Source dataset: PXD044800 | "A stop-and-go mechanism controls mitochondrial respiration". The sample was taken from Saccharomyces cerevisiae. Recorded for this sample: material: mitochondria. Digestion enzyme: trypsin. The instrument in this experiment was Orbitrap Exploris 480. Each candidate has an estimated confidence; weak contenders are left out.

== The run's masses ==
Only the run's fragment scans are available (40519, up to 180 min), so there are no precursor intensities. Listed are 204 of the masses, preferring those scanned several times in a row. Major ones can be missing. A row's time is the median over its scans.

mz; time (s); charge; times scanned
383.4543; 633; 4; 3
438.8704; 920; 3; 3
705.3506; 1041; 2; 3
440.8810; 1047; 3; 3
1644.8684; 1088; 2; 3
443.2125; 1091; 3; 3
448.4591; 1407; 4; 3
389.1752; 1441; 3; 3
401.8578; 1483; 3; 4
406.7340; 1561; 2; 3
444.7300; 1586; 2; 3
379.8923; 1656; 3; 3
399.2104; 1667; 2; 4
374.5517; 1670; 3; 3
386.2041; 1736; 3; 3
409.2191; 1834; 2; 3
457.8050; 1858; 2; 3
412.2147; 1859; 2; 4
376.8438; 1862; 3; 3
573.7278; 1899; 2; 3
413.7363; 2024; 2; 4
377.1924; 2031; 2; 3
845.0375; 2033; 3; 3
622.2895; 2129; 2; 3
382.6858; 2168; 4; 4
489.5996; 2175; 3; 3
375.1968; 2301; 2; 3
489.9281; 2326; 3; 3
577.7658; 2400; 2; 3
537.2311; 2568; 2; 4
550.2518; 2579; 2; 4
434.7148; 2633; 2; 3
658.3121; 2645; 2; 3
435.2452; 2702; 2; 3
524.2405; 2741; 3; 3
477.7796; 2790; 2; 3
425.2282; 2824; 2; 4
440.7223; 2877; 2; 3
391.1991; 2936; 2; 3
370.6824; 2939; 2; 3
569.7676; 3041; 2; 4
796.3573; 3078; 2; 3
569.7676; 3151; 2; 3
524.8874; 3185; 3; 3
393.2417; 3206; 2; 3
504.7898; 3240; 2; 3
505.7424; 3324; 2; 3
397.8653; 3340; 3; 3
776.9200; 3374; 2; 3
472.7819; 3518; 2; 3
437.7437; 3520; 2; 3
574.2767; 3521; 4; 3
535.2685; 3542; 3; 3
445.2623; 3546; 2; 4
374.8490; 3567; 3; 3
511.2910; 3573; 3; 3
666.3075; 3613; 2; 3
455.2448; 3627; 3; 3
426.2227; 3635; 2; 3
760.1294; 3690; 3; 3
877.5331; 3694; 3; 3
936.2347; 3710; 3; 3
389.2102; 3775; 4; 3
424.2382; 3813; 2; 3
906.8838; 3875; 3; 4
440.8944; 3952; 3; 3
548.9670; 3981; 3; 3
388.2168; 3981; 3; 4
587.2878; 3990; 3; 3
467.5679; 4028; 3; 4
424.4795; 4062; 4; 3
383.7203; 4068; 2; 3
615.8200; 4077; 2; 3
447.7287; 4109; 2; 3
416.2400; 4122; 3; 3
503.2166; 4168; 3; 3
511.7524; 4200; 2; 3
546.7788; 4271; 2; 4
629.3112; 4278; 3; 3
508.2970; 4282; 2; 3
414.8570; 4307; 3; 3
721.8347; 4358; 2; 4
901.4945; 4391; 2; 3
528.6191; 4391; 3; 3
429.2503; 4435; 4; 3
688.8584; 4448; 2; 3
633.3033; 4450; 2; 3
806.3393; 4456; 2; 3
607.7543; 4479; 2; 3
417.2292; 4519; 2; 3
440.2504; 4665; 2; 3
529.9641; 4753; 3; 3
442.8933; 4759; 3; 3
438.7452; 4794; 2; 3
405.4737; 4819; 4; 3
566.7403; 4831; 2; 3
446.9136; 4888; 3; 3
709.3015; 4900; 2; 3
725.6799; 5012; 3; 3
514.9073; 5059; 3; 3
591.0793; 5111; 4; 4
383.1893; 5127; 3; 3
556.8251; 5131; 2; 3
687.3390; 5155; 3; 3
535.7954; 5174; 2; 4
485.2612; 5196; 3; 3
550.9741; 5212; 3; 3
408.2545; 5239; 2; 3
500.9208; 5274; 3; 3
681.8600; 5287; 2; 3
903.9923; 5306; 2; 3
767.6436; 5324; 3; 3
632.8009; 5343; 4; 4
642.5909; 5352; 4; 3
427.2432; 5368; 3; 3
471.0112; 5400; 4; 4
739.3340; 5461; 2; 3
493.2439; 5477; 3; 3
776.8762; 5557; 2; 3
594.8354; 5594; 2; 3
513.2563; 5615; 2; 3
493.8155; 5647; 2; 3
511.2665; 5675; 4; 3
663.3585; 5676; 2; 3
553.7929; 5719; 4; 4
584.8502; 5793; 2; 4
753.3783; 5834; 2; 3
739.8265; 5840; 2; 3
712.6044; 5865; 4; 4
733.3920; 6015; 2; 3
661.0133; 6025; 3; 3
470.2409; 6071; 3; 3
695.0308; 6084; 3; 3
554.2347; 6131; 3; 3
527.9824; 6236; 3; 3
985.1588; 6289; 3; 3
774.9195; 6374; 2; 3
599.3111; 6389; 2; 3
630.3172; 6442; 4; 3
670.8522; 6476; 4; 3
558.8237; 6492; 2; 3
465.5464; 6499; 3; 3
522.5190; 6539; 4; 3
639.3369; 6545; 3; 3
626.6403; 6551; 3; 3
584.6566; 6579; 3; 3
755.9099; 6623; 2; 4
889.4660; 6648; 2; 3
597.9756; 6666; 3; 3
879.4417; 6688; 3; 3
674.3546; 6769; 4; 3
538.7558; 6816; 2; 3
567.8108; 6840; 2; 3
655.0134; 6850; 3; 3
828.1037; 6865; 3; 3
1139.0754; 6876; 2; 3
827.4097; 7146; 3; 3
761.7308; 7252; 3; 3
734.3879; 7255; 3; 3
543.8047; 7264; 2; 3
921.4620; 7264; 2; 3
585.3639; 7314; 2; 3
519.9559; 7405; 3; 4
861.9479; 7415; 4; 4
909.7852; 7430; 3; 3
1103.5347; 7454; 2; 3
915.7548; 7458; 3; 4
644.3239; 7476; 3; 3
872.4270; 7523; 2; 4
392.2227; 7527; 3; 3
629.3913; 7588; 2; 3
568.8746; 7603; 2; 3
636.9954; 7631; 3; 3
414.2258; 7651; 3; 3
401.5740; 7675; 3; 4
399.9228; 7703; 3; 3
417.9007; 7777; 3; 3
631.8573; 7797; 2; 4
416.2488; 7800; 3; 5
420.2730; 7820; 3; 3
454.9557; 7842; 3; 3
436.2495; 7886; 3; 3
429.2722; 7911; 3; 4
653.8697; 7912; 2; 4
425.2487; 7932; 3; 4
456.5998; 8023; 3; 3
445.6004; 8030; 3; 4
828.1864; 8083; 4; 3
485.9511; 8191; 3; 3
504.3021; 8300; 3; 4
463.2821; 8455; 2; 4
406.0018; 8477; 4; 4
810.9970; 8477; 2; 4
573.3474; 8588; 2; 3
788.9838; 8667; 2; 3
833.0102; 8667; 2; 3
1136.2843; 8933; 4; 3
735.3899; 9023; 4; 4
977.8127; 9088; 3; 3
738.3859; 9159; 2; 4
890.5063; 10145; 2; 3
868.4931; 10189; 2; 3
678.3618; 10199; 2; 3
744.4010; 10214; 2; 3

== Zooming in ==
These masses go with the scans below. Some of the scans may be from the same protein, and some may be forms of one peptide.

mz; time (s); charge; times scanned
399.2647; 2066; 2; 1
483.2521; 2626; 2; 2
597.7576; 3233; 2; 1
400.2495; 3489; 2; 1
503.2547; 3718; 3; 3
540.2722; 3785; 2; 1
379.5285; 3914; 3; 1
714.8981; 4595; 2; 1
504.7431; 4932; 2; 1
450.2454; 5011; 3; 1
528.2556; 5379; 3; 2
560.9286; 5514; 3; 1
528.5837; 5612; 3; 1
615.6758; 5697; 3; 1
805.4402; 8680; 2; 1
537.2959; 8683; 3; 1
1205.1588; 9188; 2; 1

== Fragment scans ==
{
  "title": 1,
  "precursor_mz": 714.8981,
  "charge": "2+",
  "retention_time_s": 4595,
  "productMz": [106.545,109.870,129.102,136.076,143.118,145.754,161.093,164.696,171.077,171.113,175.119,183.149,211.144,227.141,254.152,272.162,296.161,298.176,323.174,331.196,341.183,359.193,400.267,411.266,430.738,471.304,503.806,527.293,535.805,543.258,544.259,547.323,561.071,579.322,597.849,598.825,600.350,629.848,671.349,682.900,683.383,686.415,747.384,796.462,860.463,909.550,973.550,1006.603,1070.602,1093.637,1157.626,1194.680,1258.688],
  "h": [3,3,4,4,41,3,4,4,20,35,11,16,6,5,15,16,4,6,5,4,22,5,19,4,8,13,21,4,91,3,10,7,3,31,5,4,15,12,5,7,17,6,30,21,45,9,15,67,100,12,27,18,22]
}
Putative peptide: GITSPILM(+15.99)EAPKR (very high, 99%)
Protein: Mitochondrial 2-oxodicarboxylate carrier 1 (ODC1, Q03028)
Peak identities:
1070.602	y9
535.805	y9^2
1006.603	y9-CH4SO
860.463	y7
143.118	a2
171.113	b2
579.322	y10^2
747.384	y6
1157.626	y10
341.183	b4-H2O
1258.688	y11
503.806	y9-CH4SO^2
400.267	y3
1194.680	y11-CH4SO
683.383	y6-CH4SO
272.162	b3
183.149	internal PI-CO
254.152	b3-H2O
973.550	y8
600.350	y5
471.304	y4
1093.637	y10-CH4SO
629.848	y11^2
175.119	y1
909.550	y8-CH4SO
430.738	y7^2
682.900	parent-CH4SO^2
547.323	y10-CH4SO^2
211.144	internal PI
298.176	internal SPI
597.849	y11-CH4SO^2
359.193	b4
331.196	a4
527.293	y9-NH3^2

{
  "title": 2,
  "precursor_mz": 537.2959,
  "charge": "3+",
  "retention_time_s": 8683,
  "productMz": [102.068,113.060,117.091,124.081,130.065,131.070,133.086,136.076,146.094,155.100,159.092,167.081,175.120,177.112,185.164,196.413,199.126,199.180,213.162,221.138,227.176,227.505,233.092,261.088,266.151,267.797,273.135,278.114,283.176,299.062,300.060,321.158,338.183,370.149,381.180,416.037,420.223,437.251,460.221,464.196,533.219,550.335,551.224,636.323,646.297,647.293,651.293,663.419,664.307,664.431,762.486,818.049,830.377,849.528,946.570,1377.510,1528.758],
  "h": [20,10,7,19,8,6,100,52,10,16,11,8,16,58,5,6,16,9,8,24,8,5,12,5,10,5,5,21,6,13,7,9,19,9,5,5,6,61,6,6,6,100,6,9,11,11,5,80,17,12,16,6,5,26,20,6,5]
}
Putative peptide: YNWSLPSVLLVYR (very high, 99%)
Protein: Mitochondrial 2-oxodicarboxylate carrier 1 (ODC1, Q03028)
Peak identities:
550.335	y4
663.419	y5
437.251	y3
136.076	imm(Y)
849.528	y7
278.114	b2
946.570	y8
338.183	y2
664.307	b5
175.120	y1
762.486	y6
159.092	imm(W)
647.293	b5-NH3
646.297	b5-H2O
199.180	internal LL-CO
321.158	y2-NH3
227.176	internal LL
213.162	internal VL
533.219	b4-H2O
464.196	b3
420.223	y3-NH3
551.224	b4
261.088	b2-NH3
830.377	b7-H2O
185.164	internal VL-CO

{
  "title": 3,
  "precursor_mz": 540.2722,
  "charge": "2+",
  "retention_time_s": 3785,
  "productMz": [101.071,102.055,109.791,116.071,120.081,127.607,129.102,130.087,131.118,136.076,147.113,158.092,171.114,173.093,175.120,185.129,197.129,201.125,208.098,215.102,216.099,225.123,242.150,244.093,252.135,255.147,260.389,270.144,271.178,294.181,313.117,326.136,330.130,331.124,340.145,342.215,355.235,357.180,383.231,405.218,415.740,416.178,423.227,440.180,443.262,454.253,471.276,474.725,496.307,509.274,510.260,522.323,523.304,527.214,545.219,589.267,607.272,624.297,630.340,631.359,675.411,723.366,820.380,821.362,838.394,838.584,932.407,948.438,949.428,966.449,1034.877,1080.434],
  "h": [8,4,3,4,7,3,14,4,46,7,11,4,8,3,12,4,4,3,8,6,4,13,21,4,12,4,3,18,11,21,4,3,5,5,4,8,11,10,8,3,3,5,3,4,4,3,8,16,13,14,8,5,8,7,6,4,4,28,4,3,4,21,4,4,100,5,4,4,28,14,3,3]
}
Putative peptide: LQDVNSQ(+0.98)FK (high, 85%) / LQDVN(+0.98)SQFK (very low, 15%)
Too few site-determining ions to place the modification firmly.
Protein: Mitochondrial 2-oxodicarboxylate carrier 1 (ODC1, Q03028)
Peak identities under the best match:
838.394	y7
949.428	y8-NH3
624.297	y5
294.181	y2
242.150	b2
723.366	y6
474.725	y8-H2O^2
966.449	y8
129.102	y1-H2O
225.123	b2-NH3
147.113	y1
357.180	b3
101.071	imm(Q)
510.260	y4
120.081	imm(F)
215.102	internal DV
331.124	internal NSQ(+0.98)
416.178	internal DVNS
821.362	y7-NH3
216.099	internal QD-CO
607.272	y5-NH3
130.087	y1-NH3
820.380	y7-H2O
948.438	y8-H2O
244.093	internal QD
423.227	y3

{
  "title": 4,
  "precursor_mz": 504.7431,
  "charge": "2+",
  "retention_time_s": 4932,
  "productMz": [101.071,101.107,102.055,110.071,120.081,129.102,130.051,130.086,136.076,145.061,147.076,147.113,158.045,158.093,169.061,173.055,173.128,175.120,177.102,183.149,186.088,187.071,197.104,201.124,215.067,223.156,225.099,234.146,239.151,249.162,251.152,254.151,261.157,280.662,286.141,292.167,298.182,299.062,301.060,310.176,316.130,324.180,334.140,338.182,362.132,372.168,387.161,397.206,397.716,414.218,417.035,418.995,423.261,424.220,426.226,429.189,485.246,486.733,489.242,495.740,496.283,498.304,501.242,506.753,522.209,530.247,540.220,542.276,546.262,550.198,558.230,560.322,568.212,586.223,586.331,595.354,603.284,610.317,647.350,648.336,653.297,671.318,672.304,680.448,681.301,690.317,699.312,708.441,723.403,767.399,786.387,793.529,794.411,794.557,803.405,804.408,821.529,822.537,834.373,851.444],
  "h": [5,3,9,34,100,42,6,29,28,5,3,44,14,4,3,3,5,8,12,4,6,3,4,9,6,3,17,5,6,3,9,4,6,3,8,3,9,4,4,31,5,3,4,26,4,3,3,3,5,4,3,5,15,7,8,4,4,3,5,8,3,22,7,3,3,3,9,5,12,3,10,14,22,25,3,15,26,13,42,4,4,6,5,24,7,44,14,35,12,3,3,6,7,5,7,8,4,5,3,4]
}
Putative peptide: (+27.99)-EGFSHLYK (high, 90%)
Protein: Mitochondrial 2-oxodicarboxylate carrier 1 (ODC1, Q03028)
Peak identities:
120.081	imm(F)
147.113	y1
647.350	y5
129.102	y1-H2O
110.071	imm(H)
310.176	y2
130.086	y1-NH3
136.076	imm(Y)
338.182	internal SHL
586.223	b5
568.212	b5-H2O
225.099	internal SH
423.261	y3
158.045	b1
560.322	y4
699.312	b6
558.230	a5
251.152	internal HL
102.055	imm(E)
495.740	parent-H2O^2
426.226	y7^2
794.411	y6
681.301	b6-H2O
215.067	b2
671.318	a6
130.051	a1
397.716	y6^2
851.444	y7
362.132	b3
334.140	a3
429.189	internal GFSH
197.104	internal SH-CO
372.168	internal FSH
187.071	a2
292.167	y2-H2O
324.180	y5^2
280.662	y4^2
101.107	imm(K)
223.156	internal HL-CO

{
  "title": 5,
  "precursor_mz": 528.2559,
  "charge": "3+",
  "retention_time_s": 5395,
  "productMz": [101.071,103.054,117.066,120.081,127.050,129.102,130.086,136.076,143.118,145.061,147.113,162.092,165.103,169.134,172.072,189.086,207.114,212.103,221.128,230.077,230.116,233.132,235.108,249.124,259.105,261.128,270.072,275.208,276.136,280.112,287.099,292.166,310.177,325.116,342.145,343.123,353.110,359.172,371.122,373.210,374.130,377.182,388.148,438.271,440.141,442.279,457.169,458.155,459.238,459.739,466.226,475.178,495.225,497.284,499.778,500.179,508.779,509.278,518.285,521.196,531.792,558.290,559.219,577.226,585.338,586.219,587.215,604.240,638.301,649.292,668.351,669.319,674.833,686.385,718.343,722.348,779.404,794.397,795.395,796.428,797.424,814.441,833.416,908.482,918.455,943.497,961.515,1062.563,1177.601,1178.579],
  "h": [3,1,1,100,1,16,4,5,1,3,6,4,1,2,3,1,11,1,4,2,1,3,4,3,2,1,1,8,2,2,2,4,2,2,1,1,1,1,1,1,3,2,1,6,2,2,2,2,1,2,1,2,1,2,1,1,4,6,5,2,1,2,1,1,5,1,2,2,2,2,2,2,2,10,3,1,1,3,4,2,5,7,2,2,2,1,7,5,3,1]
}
Putative peptide: FSGNDTFQTFYKK (very high, 99%)
Protein: Mitochondrial 2-oxodicarboxylate carrier 1 (ODC1, Q03028)
Peak identities:
120.081	imm(F)
129.102	y1-H2O
207.114	a2
686.385	y5
275.208	y2
961.515	y7
814.441	y6
438.271	y3
147.113	y1
797.424	y6-NH3
136.076	imm(Y)
585.338	y4
1062.563	y8
235.108	b2
292.166	internal YK
221.128	internal TF-CO
130.086	y1-NH3
718.343	y12^2
101.071	imm(Q)
1177.601	y9
374.130	internal SGND
249.124	internal TF
172.072	internal GN
145.061	internal SG
674.833	y11^2
377.182	internal TFQ
521.196	b5
287.099	internal GND
796.428	y6-H2O
276.136	internal FQ
259.105	internal SGN
604.240	b6-H2O
230.077	internal ND
531.792	y8^2
127.050	internal SG-H2O
117.066	internal SG-CO
359.172	internal TFQ-H2O
388.148	internal GNDT
943.497	y7-H2O

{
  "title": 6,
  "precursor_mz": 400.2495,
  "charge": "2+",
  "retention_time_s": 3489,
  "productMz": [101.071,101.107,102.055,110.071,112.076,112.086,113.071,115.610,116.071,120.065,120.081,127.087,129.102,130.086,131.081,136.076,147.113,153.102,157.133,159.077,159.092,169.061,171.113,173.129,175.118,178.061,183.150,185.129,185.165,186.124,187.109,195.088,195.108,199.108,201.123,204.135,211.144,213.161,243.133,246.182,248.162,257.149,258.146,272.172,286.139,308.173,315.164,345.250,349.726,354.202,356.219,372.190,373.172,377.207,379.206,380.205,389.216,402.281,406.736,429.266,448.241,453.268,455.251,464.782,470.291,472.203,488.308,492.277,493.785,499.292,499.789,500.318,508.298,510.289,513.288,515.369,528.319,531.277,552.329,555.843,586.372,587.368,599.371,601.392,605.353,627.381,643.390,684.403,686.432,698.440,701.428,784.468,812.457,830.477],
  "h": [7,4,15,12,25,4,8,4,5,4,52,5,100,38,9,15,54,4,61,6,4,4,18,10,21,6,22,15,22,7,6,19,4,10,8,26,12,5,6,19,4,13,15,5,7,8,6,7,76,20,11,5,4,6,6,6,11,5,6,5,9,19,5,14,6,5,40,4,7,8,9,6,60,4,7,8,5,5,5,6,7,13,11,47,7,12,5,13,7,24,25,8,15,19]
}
Putative peptide: TPIE(+14.02)VVK (high, 90%)
Protein: Mitochondrial 2-oxodicarboxylate carrier 1 (ODC1, Q03028)
Peak identities:
129.102	y1-H2O
349.726	y6^2
147.113	y1
601.392	y5
488.308	y4
130.086	y1-NH3
698.440	y6
354.202	internal PIE(+14.02)
246.182	y2
453.268	internal PIE(+14.02)V
171.113	a2
356.219	internal IE(+14.02)V
199.108	b2
345.250	y3
455.251	b4
101.107	imm(K)

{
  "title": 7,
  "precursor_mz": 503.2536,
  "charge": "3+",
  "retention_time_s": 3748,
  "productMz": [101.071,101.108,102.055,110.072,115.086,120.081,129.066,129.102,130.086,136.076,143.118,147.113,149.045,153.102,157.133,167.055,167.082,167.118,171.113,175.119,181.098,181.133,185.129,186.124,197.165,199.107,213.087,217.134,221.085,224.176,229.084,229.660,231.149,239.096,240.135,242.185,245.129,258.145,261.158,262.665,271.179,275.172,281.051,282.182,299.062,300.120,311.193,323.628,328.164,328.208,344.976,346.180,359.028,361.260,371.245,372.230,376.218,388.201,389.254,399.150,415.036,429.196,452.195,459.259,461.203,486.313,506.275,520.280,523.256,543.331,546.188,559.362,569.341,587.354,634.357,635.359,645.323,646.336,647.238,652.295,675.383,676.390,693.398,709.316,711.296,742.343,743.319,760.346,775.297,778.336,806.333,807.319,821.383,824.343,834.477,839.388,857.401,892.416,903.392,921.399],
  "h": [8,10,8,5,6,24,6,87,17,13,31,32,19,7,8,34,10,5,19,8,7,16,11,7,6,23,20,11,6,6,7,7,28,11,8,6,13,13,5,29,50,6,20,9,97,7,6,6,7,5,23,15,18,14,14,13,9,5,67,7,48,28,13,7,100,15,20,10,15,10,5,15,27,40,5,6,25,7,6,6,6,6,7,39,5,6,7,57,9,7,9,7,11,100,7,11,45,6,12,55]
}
Putative peptide: KIFPTPN(+0.98)GEM(+15.99)TQK (very high, 99%)
Protein: Mitochondrial 2-oxodicarboxylate carrier 1 (ODC1, Q03028)
Peak identities:
824.343	y7
461.203	y8^2
129.102	y1-H2O
389.254	b3
760.346	y7-CH4SO
921.399	y8
857.401	y8-CH4SO
587.354	b5
709.316	y6
147.113	y1
569.341	b5-H2O
645.323	y6-CH4SO
120.081	imm(F)
130.086	y1-NH3
559.362	a5
523.256	y4
486.313	b4
361.260	a3
371.245	b3-H2O
258.145	y2-NH3
452.195	y8-H2O^2
372.230	b3-NH3
903.392	y8-H2O
101.108	a1
376.218	y3
806.333	y7-H2O
102.055	imm(E)
101.071	imm(Q)
807.319	y7-NH3
399.150	internal PN(+0.98)GE
459.259	y4-CH4SO
186.124	b3-H2O^2
242.185	b2
224.176	b2-H2O
275.172	y2
652.295	y5
647.238	internal PN(+0.98)GEM(+15.99)T
546.188	internal PN(+0.98)GEM(+15.99)

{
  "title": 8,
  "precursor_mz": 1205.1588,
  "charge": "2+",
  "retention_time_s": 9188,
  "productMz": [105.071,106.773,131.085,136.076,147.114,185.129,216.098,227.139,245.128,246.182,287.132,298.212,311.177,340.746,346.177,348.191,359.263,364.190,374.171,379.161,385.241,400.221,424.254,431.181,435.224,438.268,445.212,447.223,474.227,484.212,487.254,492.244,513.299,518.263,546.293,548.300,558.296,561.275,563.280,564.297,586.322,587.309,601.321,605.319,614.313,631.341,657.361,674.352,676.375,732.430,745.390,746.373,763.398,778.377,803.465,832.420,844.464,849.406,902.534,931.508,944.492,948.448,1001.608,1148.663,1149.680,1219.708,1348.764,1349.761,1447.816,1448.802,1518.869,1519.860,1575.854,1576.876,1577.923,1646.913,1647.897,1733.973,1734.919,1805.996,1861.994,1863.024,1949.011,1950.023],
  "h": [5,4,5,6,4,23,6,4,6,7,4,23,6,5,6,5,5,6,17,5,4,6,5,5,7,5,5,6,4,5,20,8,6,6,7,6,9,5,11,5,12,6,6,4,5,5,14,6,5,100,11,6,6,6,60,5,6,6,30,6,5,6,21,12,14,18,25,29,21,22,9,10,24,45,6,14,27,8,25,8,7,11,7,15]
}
Putative peptide: IAIYSGASAGAVEAFVVAPFELVK (very high, 99%)
Protein: Mitochondrial 2-oxodicarboxylate carrier 1 (ODC1, Q03028)
Peak identities:
732.430	y6
803.465	y7
902.534	y8
1349.761	y12 isotope
1348.764	y12
1575.854	y15
298.212	b3
185.129	b2
1447.816	y13
1001.608	y9
487.254	internal PFEL
1219.708	y11
374.171	internal PFE
1950.023	y20 isotope
1646.913	y16
586.322	internal PFELV
1148.663	y10
745.390	b8-H2O
1519.860	y14 isotope
1518.869	y14
1733.973	y17
246.182	y2
1861.994	y19
1949.011	y20
435.224	internal AIYS
447.223	internal VEAF
216.098	internal SGA
763.398	b8
136.076	imm(Y)
931.508	y19^2
245.128	internal PF
587.309	b6-H2O
548.300	b5
379.161	internal YSGA
944.492	b11-H2O
676.375	b7
348.191	internal AIY
359.263	y3
605.319	b6
147.114	y1
287.132	internal GASA

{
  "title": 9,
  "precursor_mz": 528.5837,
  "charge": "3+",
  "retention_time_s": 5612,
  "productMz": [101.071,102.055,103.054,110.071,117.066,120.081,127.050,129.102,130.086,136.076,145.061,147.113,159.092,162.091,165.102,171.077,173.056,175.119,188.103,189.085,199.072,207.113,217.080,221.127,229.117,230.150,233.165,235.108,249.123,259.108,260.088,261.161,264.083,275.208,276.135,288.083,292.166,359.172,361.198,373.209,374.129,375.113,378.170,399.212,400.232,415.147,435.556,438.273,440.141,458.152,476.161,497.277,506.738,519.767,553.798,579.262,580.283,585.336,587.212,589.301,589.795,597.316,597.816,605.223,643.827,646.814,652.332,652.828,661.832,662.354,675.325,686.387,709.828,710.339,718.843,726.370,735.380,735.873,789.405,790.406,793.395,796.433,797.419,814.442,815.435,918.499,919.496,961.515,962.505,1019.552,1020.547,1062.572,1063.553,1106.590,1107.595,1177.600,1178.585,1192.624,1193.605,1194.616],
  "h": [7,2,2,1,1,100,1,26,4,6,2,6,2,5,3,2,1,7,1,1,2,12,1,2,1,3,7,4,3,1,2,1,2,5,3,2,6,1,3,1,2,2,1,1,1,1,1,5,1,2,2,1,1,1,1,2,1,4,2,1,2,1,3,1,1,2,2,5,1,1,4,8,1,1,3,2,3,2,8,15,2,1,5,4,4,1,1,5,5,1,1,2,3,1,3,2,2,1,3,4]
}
Against scan 5, the neutral mass is about 0.98 Da heavier. The peaks in common include that scan's y2, y3, y4, y5, y6, y7, y8 and y9. Moved by the same mass, divided by the ion's charge: scan 5's y11^2 to 675.325, y12^2 to 718.843.
Putative peptide: FSGN(+0.98)DTFQTFYKK (high, 95%)
Protein: Mitochondrial 2-oxodicarboxylate carrier 1 (ODC1, Q03028)
Peak identities:
120.081	imm(F)
129.102	y1-H2O
207.113	a2
686.387	y5
101.071	imm(Q)
136.076	imm(Y)
147.113	y1
292.166	internal YK
275.208	y2
438.273	y3
961.515	y7
797.419	y6-NH3
814.442	y6
130.086	y1-NH3
585.336	y4
235.108	b2
675.325	y11^2
249.123	internal TF
276.135	internal FQ
718.843	y12^2
145.061	internal SG
1062.572	y8
288.083	internal GN(+0.98)D
646.814	y10^2
1177.600	y9
221.127	internal TF-CO
375.113	internal SGN(+0.98)D
260.088	internal SGN(+0.98)
127.050	internal SG-H2O
589.301	y9^2
605.223	b6-H2O
117.066	internal SG-CO
399.212	y6-NH3^2
709.828	y12-H2O^2
173.056	internal GN(+0.98)
710.339	y12-NH3^2
796.433	y6-H2O

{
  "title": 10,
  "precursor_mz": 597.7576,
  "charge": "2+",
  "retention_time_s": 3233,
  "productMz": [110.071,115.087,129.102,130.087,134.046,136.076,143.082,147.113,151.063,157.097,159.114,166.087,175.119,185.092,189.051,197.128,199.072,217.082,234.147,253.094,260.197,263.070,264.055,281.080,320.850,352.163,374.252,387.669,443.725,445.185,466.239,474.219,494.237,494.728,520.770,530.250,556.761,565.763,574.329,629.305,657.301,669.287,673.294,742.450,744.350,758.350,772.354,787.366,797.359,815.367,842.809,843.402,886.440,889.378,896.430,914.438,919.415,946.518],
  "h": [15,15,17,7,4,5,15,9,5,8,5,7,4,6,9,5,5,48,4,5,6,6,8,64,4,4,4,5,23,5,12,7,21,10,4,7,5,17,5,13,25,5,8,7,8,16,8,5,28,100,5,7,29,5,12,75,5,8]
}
Putative peptide: AAVDHYTGVM(+15.99)D (very high, 99%)
Protein: Mitochondrial 2-oxodicarboxylate carrier 1 (ODC1, Q03028)
Peak identities:
815.367	b8
914.438	b9
281.080	y2
217.082	y2-CH4SO
886.440	a9
797.359	b8-H2O
657.301	b6
494.237	b5
565.763	parent-CH4SO^2
129.102	internal GV-CO
758.350	b7
110.071	imm(H)
115.087	a2
143.082	b2
629.305	a6
896.430	b9-H2O
466.239	a5
157.097	internal GV
474.219	y5-CH4SO
263.070	y2-H2O
136.076	imm(Y)
253.094	internal DH
352.163	internal VDH
134.046	y1

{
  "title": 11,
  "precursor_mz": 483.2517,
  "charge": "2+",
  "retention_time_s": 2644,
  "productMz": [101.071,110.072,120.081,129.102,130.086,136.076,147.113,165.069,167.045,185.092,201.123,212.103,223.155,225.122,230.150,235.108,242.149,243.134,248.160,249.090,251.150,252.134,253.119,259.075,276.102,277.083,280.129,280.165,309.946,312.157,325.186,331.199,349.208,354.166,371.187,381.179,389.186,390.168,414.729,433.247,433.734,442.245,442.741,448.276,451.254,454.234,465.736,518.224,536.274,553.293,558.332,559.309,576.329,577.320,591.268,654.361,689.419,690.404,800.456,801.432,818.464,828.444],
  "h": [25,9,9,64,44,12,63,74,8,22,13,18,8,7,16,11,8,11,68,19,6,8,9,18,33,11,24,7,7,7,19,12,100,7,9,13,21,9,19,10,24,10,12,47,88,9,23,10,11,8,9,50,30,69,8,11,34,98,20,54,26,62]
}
Putative peptide: M(+15.99)QLQ(+0.98)VTTK (very high, 98%)
Protein: Mitochondrial 2-oxodicarboxylate carrier 1 (ODC1, Q03028)
Peak identities:
349.208	y3
690.404	y6
451.254	parent-CH4SO^2
577.320	y5
248.160	y2
129.102	y1-H2O
147.113	y1
801.432	y7-NH3
559.309	y5-H2O
448.276	y4
130.086	y1-NH3
276.102	b2
818.464	y7
101.071	imm(Q)
389.186	b3
800.456	y7-H2O
325.186	b3-CH4SO
212.103	b2-CH4SO
259.075	b2-NH3
230.150	y2-H2O
201.123	internal VT
331.199	y3-H2O
243.134	internal LQ(+0.98)
518.224	b4
242.149	internal QL

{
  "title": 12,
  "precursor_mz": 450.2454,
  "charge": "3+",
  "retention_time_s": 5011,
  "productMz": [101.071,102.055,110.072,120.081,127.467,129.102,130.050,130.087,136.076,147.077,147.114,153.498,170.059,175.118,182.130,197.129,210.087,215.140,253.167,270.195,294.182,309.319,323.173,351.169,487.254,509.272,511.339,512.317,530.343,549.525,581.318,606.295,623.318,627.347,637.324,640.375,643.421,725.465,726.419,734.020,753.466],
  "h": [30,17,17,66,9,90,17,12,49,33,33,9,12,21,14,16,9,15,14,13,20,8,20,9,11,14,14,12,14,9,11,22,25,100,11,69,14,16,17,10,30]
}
Putative peptide: IRLQ(+0.98)DVNSQFK (high, 95%)
Protein: Mitochondrial 2-oxodicarboxylate carrier 1 (ODC1, Q03028)
Peak identities:
627.347	b5
129.102	y1-H2O
120.081	imm(F)
147.114	y1
101.071	imm(Q)
623.318	y5
606.295	y5-NH3
294.182	y2
726.419	b6
509.272	y4
253.167	b2-NH3
270.195	b2
130.087	y1-NH3
512.317	b4

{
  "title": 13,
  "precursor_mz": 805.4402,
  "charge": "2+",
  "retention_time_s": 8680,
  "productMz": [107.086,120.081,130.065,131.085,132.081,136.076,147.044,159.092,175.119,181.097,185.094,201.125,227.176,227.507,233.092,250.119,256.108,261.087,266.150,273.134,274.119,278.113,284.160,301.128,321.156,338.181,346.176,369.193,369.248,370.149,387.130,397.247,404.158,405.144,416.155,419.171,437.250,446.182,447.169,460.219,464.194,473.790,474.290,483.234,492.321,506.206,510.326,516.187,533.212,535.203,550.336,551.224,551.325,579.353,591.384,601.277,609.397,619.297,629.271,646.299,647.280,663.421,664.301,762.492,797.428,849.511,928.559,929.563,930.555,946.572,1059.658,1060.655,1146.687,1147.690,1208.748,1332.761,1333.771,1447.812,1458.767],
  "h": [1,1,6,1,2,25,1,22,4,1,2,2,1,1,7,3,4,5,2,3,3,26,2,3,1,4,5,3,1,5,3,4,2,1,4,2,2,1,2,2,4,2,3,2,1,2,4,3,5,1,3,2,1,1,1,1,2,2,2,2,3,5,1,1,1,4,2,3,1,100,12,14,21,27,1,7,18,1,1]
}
The same neutral mass as scan 2, in a different charge state and at about the same time. Recurring here: scan 2's y1, y2, y3, y4, y5, y6, y7 and y8.
Putative peptide: YNWSLPSVLLVYR (very high, 99%)
Protein: Mitochondrial 2-oxodicarboxylate carrier 1 (ODC1, Q03028)
Peak identities:
946.572	y8
1147.690	y10 isotope
278.113	b2
136.076	imm(Y)
159.092	imm(W)
1146.687	y10
1060.655	y9 isotope
1059.658	y9
1332.761	y11
533.212	b4-H2O
261.087	b2-NH3
663.421	y5
464.194	b3
175.119	y1
256.108	internal WS-H2O
849.511	y7
338.181	y2
397.247	internal LPSV
510.326	internal PSVLL
301.128	internal NW
273.134	internal NW-CO
250.119	a2
550.336	y4
647.280	b5-NH3
274.119	internal WS
284.160	internal PSV
473.790	y8^2
266.150	internal PSV-H2O
551.224	b4
201.125	internal SL
437.250	y3
928.559	y8-H2O
646.299	b5-H2O
447.169	b3-NH3
609.397	internal PSVLLV
185.094	internal PS
762.492	y6
321.156	y2-NH3
446.182	b3-H2O
227.176	internal LL
664.301	b5

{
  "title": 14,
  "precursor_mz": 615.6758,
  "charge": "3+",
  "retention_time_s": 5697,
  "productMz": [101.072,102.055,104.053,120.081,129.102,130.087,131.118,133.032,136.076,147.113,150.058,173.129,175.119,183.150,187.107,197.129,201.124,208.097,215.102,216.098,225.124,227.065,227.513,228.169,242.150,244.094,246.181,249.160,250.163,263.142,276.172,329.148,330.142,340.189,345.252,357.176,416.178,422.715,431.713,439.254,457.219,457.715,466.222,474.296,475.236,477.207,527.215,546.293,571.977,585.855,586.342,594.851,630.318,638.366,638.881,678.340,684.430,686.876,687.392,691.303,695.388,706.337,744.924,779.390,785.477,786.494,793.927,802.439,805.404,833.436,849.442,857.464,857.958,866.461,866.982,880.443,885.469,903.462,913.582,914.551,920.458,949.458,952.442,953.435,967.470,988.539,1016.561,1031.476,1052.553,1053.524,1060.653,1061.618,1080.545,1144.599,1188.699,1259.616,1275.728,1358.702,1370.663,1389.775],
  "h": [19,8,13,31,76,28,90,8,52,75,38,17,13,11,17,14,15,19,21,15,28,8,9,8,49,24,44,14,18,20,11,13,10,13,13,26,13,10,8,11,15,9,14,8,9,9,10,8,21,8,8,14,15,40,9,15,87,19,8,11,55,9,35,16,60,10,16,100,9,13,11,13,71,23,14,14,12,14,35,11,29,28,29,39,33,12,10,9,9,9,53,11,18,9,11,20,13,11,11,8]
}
Compared with scan 3, this peptide measures about 765.48 Da heavier. The peaks in common include scan 3's b2, b3 and y1. Shifted by that mass: scan 3's y3 to 1188.699 (y10 here), y4 to 1275.728 (y11 here), y5 to 1389.775 (y12 here).
Putative peptide: LQDVNSQFKTPIEVVK (very high, 99%)
Protein: Mitochondrial 2-oxodicarboxylate carrier 1 (ODC1, Q03028)
Peak identities:
802.439	y14^2
684.430	y6
129.102	y1-H2O
147.113	y1
857.958	y15-NH3^2
785.477	y7
695.388	y12^2
1060.653	y9
242.150	b2
246.181	y2
638.366	y11^2
744.924	y13^2
913.582	y8
120.081	imm(F)
225.124	b2-NH3
130.087	y1-NH3
357.176	b3
244.094	internal QD
866.461	y15^2
215.102	internal DV
101.072	imm(Q)
686.876	y12-NH3^2
187.107	internal DV-CO
173.129	y3^2
793.927	y14-NH3^2
216.098	internal SQ
594.851	y10^2
340.189	internal PIE
345.252	y3
857.464	y15-H2O^2
329.148	internal DVN
1275.728	y11
416.178	internal DVNS
439.254	internal PIEV
1188.699	y10
276.172	internal FK
330.142	internal NSQ
477.207	internal NSQF
586.342	y10-NH3^2
1389.775	y12
102.055	imm(E)
228.169	y2-H2O
474.296	y4
585.855	y10-H2O^2

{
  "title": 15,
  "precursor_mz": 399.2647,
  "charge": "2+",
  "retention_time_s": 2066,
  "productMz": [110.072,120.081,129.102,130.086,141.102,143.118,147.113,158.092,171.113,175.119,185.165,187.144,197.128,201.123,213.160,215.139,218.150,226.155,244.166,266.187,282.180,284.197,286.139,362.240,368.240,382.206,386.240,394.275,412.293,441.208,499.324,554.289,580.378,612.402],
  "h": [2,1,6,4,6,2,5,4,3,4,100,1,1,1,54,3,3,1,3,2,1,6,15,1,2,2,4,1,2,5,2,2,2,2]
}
Putative peptide: K(+57.02)LLPAAK (very low, 35%) / (+57.02)-KLLPAAK (very low, 5%)
Too few site-determining ions to place the modification firmly.
Protein: Mitochondrial 2-oxodicarboxylate carrier 1 (ODC1, Q03028), if the peptide is right
Peak identities under the best match:
129.102	y1-H2O
147.113	y1
386.240	y4
130.086	y1-NH3
218.150	y2
499.324	y5
412.293	b3
612.402	y6
580.378	b5
201.123	y2-NH3
282.180	b2-NH3

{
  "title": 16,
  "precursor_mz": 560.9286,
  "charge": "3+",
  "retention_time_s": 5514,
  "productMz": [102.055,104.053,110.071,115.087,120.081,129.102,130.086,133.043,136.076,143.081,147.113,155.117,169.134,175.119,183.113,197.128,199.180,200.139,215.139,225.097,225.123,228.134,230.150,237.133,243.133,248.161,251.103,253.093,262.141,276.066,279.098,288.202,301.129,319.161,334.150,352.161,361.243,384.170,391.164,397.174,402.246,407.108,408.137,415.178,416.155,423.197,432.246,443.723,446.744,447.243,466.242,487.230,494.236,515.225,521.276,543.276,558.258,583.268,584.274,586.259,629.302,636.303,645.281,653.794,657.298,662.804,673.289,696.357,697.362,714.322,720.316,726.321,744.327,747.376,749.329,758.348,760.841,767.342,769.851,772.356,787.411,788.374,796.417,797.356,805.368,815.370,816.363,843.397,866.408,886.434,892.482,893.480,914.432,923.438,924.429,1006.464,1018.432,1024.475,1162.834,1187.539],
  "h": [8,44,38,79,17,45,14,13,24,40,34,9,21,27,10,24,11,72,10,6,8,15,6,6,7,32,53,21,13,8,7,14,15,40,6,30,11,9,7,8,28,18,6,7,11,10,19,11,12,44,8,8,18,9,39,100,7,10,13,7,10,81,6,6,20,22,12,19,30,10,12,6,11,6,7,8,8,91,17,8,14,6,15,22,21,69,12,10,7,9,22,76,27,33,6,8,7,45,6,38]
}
Compared with scan 10, this peptide measures about 486.26 Da heavier. Recurring here: that scan's b2, b5, b6, b7, b8 and b9. Moved by the same mass: that scan's y2 to 767.342 (y6 here).
Putative peptide: AAVDHYTGVMDC(+57.02)LTK (very high, 99%)
Protein: Mitochondrial 2-oxodicarboxylate carrier 1 (ODC1, Q03028)
Peak identities:
767.342	y6
636.303	y5
115.087	a2
815.370	b8
1024.475	y9
129.102	y1-H2O
104.053	imm(M)
143.081	b2
521.276	y4
1187.539	y10
110.071	imm(H)
147.113	y1
923.438	y8
248.161	y2
352.161	internal VDH
914.432	b9
136.076	imm(Y)
197.128	internal LT-H2O
662.804	y11^2
797.356	b8-H2O
253.093	internal DH
805.368	y14^2
657.298	b6
407.108	internal MDC(+57.02)
494.236	b5
769.851	y13^2
301.129	internal HY
130.086	y1-NH3
133.043	imm(C(cam))
720.316	y12^2
416.155	internal DHY
361.243	y3
215.139	internal LT
629.302	a6
423.197	internal AVDH
384.170	y6^2
515.225	internal VDHY
760.841	y13-H2O^2
466.242	a5
276.066	internal DC(+57.02)
758.348	b7
1006.464	y9-H2O
866.408	y7
749.329	y6-H2O
653.794	y11-H2O^2
230.150	y2-H2O
225.097	internal DH-CO

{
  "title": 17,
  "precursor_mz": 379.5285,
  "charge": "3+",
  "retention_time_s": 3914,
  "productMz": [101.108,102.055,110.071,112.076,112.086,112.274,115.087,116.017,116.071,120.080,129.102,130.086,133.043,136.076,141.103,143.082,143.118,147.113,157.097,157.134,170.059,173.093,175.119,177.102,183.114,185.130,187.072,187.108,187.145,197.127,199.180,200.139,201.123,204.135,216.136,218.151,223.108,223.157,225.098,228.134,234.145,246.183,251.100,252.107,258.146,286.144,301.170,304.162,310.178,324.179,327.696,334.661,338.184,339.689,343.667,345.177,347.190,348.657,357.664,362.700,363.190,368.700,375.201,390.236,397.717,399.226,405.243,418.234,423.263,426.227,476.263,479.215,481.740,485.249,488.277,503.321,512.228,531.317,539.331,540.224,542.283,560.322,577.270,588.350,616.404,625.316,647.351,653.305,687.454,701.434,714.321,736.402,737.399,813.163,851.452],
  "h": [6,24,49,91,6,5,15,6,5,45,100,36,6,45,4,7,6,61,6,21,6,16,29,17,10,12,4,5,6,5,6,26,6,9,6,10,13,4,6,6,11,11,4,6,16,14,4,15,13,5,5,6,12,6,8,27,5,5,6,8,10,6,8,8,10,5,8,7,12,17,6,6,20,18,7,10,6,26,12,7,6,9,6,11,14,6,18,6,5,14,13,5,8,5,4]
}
Compared with scan 4, this peptide measures about 128.09 Da heavier. The peaks in common include that scan's y2, y3, y4, y5, y5^2, y6^2, y7 and y7^2. Shifted by that mass: scan 4's b1 to 286.144 (b2 here), b5 to 714.321 (b6 here).
Putative peptide: (+27.99)-KEGFSHLYK (low, 55%) / K(+27.99)EGFSHLYK (very low, 35%)
Too few site-determining ions to place the modification firmly.
Protein: Mitochondrial 2-oxodicarboxylate carrier 1 (ODC1, Q03028)
Peak identities under the best match:
129.102	a1
147.113	y1
110.071	imm(H)
136.076	imm(Y)
120.080	imm(F)
130.086	y1-NH3
102.055	imm(E)
481.740	y8-H2O^2
647.351	y5
426.227	y7^2
258.146	a2
286.144	b2
310.178	y2
714.321	b6
423.263	y3
338.184	internal SHL
397.717	y6^2
560.322	y4
225.098	internal SH
577.270	b5
101.108	imm(K)
157.097	b1
357.664	b6^2
348.657	b6-H2O^2
324.179	y5^2
851.452	y7
187.072	internal EG

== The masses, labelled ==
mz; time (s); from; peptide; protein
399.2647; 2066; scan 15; K(+57.02)LLPAAK (only a guess); ODC1, if the peptide is right
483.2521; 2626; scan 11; M(+15.99)QLQ(+0.98)VTTK; ODC1
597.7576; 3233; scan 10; AAVDHYTGVM(+15.99)D; ODC1
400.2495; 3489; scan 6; TPIE(+14.02)VVK; ODC1
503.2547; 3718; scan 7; KIFPTPN(+0.98)GEM(+15.99)TQK; ODC1
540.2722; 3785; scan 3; LQDVNSQ(+0.98)FK (site uncertain); ODC1
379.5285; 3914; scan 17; (+27.99)-KEGFSHLYK (site uncertain); ODC1
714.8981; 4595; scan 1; GITSPILM(+15.99)EAPKR; ODC1
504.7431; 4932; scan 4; (+27.99)-EGFSHLYK; ODC1
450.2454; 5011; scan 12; IRLQ(+0.98)DVNSQFK; ODC1
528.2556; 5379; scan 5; FSGNDTFQTFYKK; ODC1
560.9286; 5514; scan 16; AAVDHYTGVMDC(+57.02)LTK; ODC1
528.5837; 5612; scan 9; FSGN(+0.98)DTFQTFYKK; ODC1
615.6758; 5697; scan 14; LQDVNSQFKTPIEVVK; ODC1
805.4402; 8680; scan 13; YNWSLPSVLLVYR; ODC1
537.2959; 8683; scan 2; YNWSLPSVLLVYR; ODC1
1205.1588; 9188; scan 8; IAIYSGASAGAVEAFVVAPFELVK; ODC1

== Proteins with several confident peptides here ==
- Scans 1, 2, 3, 4, 5, 6, 7, 8, 9, 10, 11, 12, 13, 14, 16 and 17: 14 peptides of Mitochondrial 2-oxodicarboxylate carrier 1 (ODC1, Q03028). These scans cover residues 39-46, 56-70, 74-95, 99-165 and 253-265 of its 310 residues. Scan 15 may belong here too.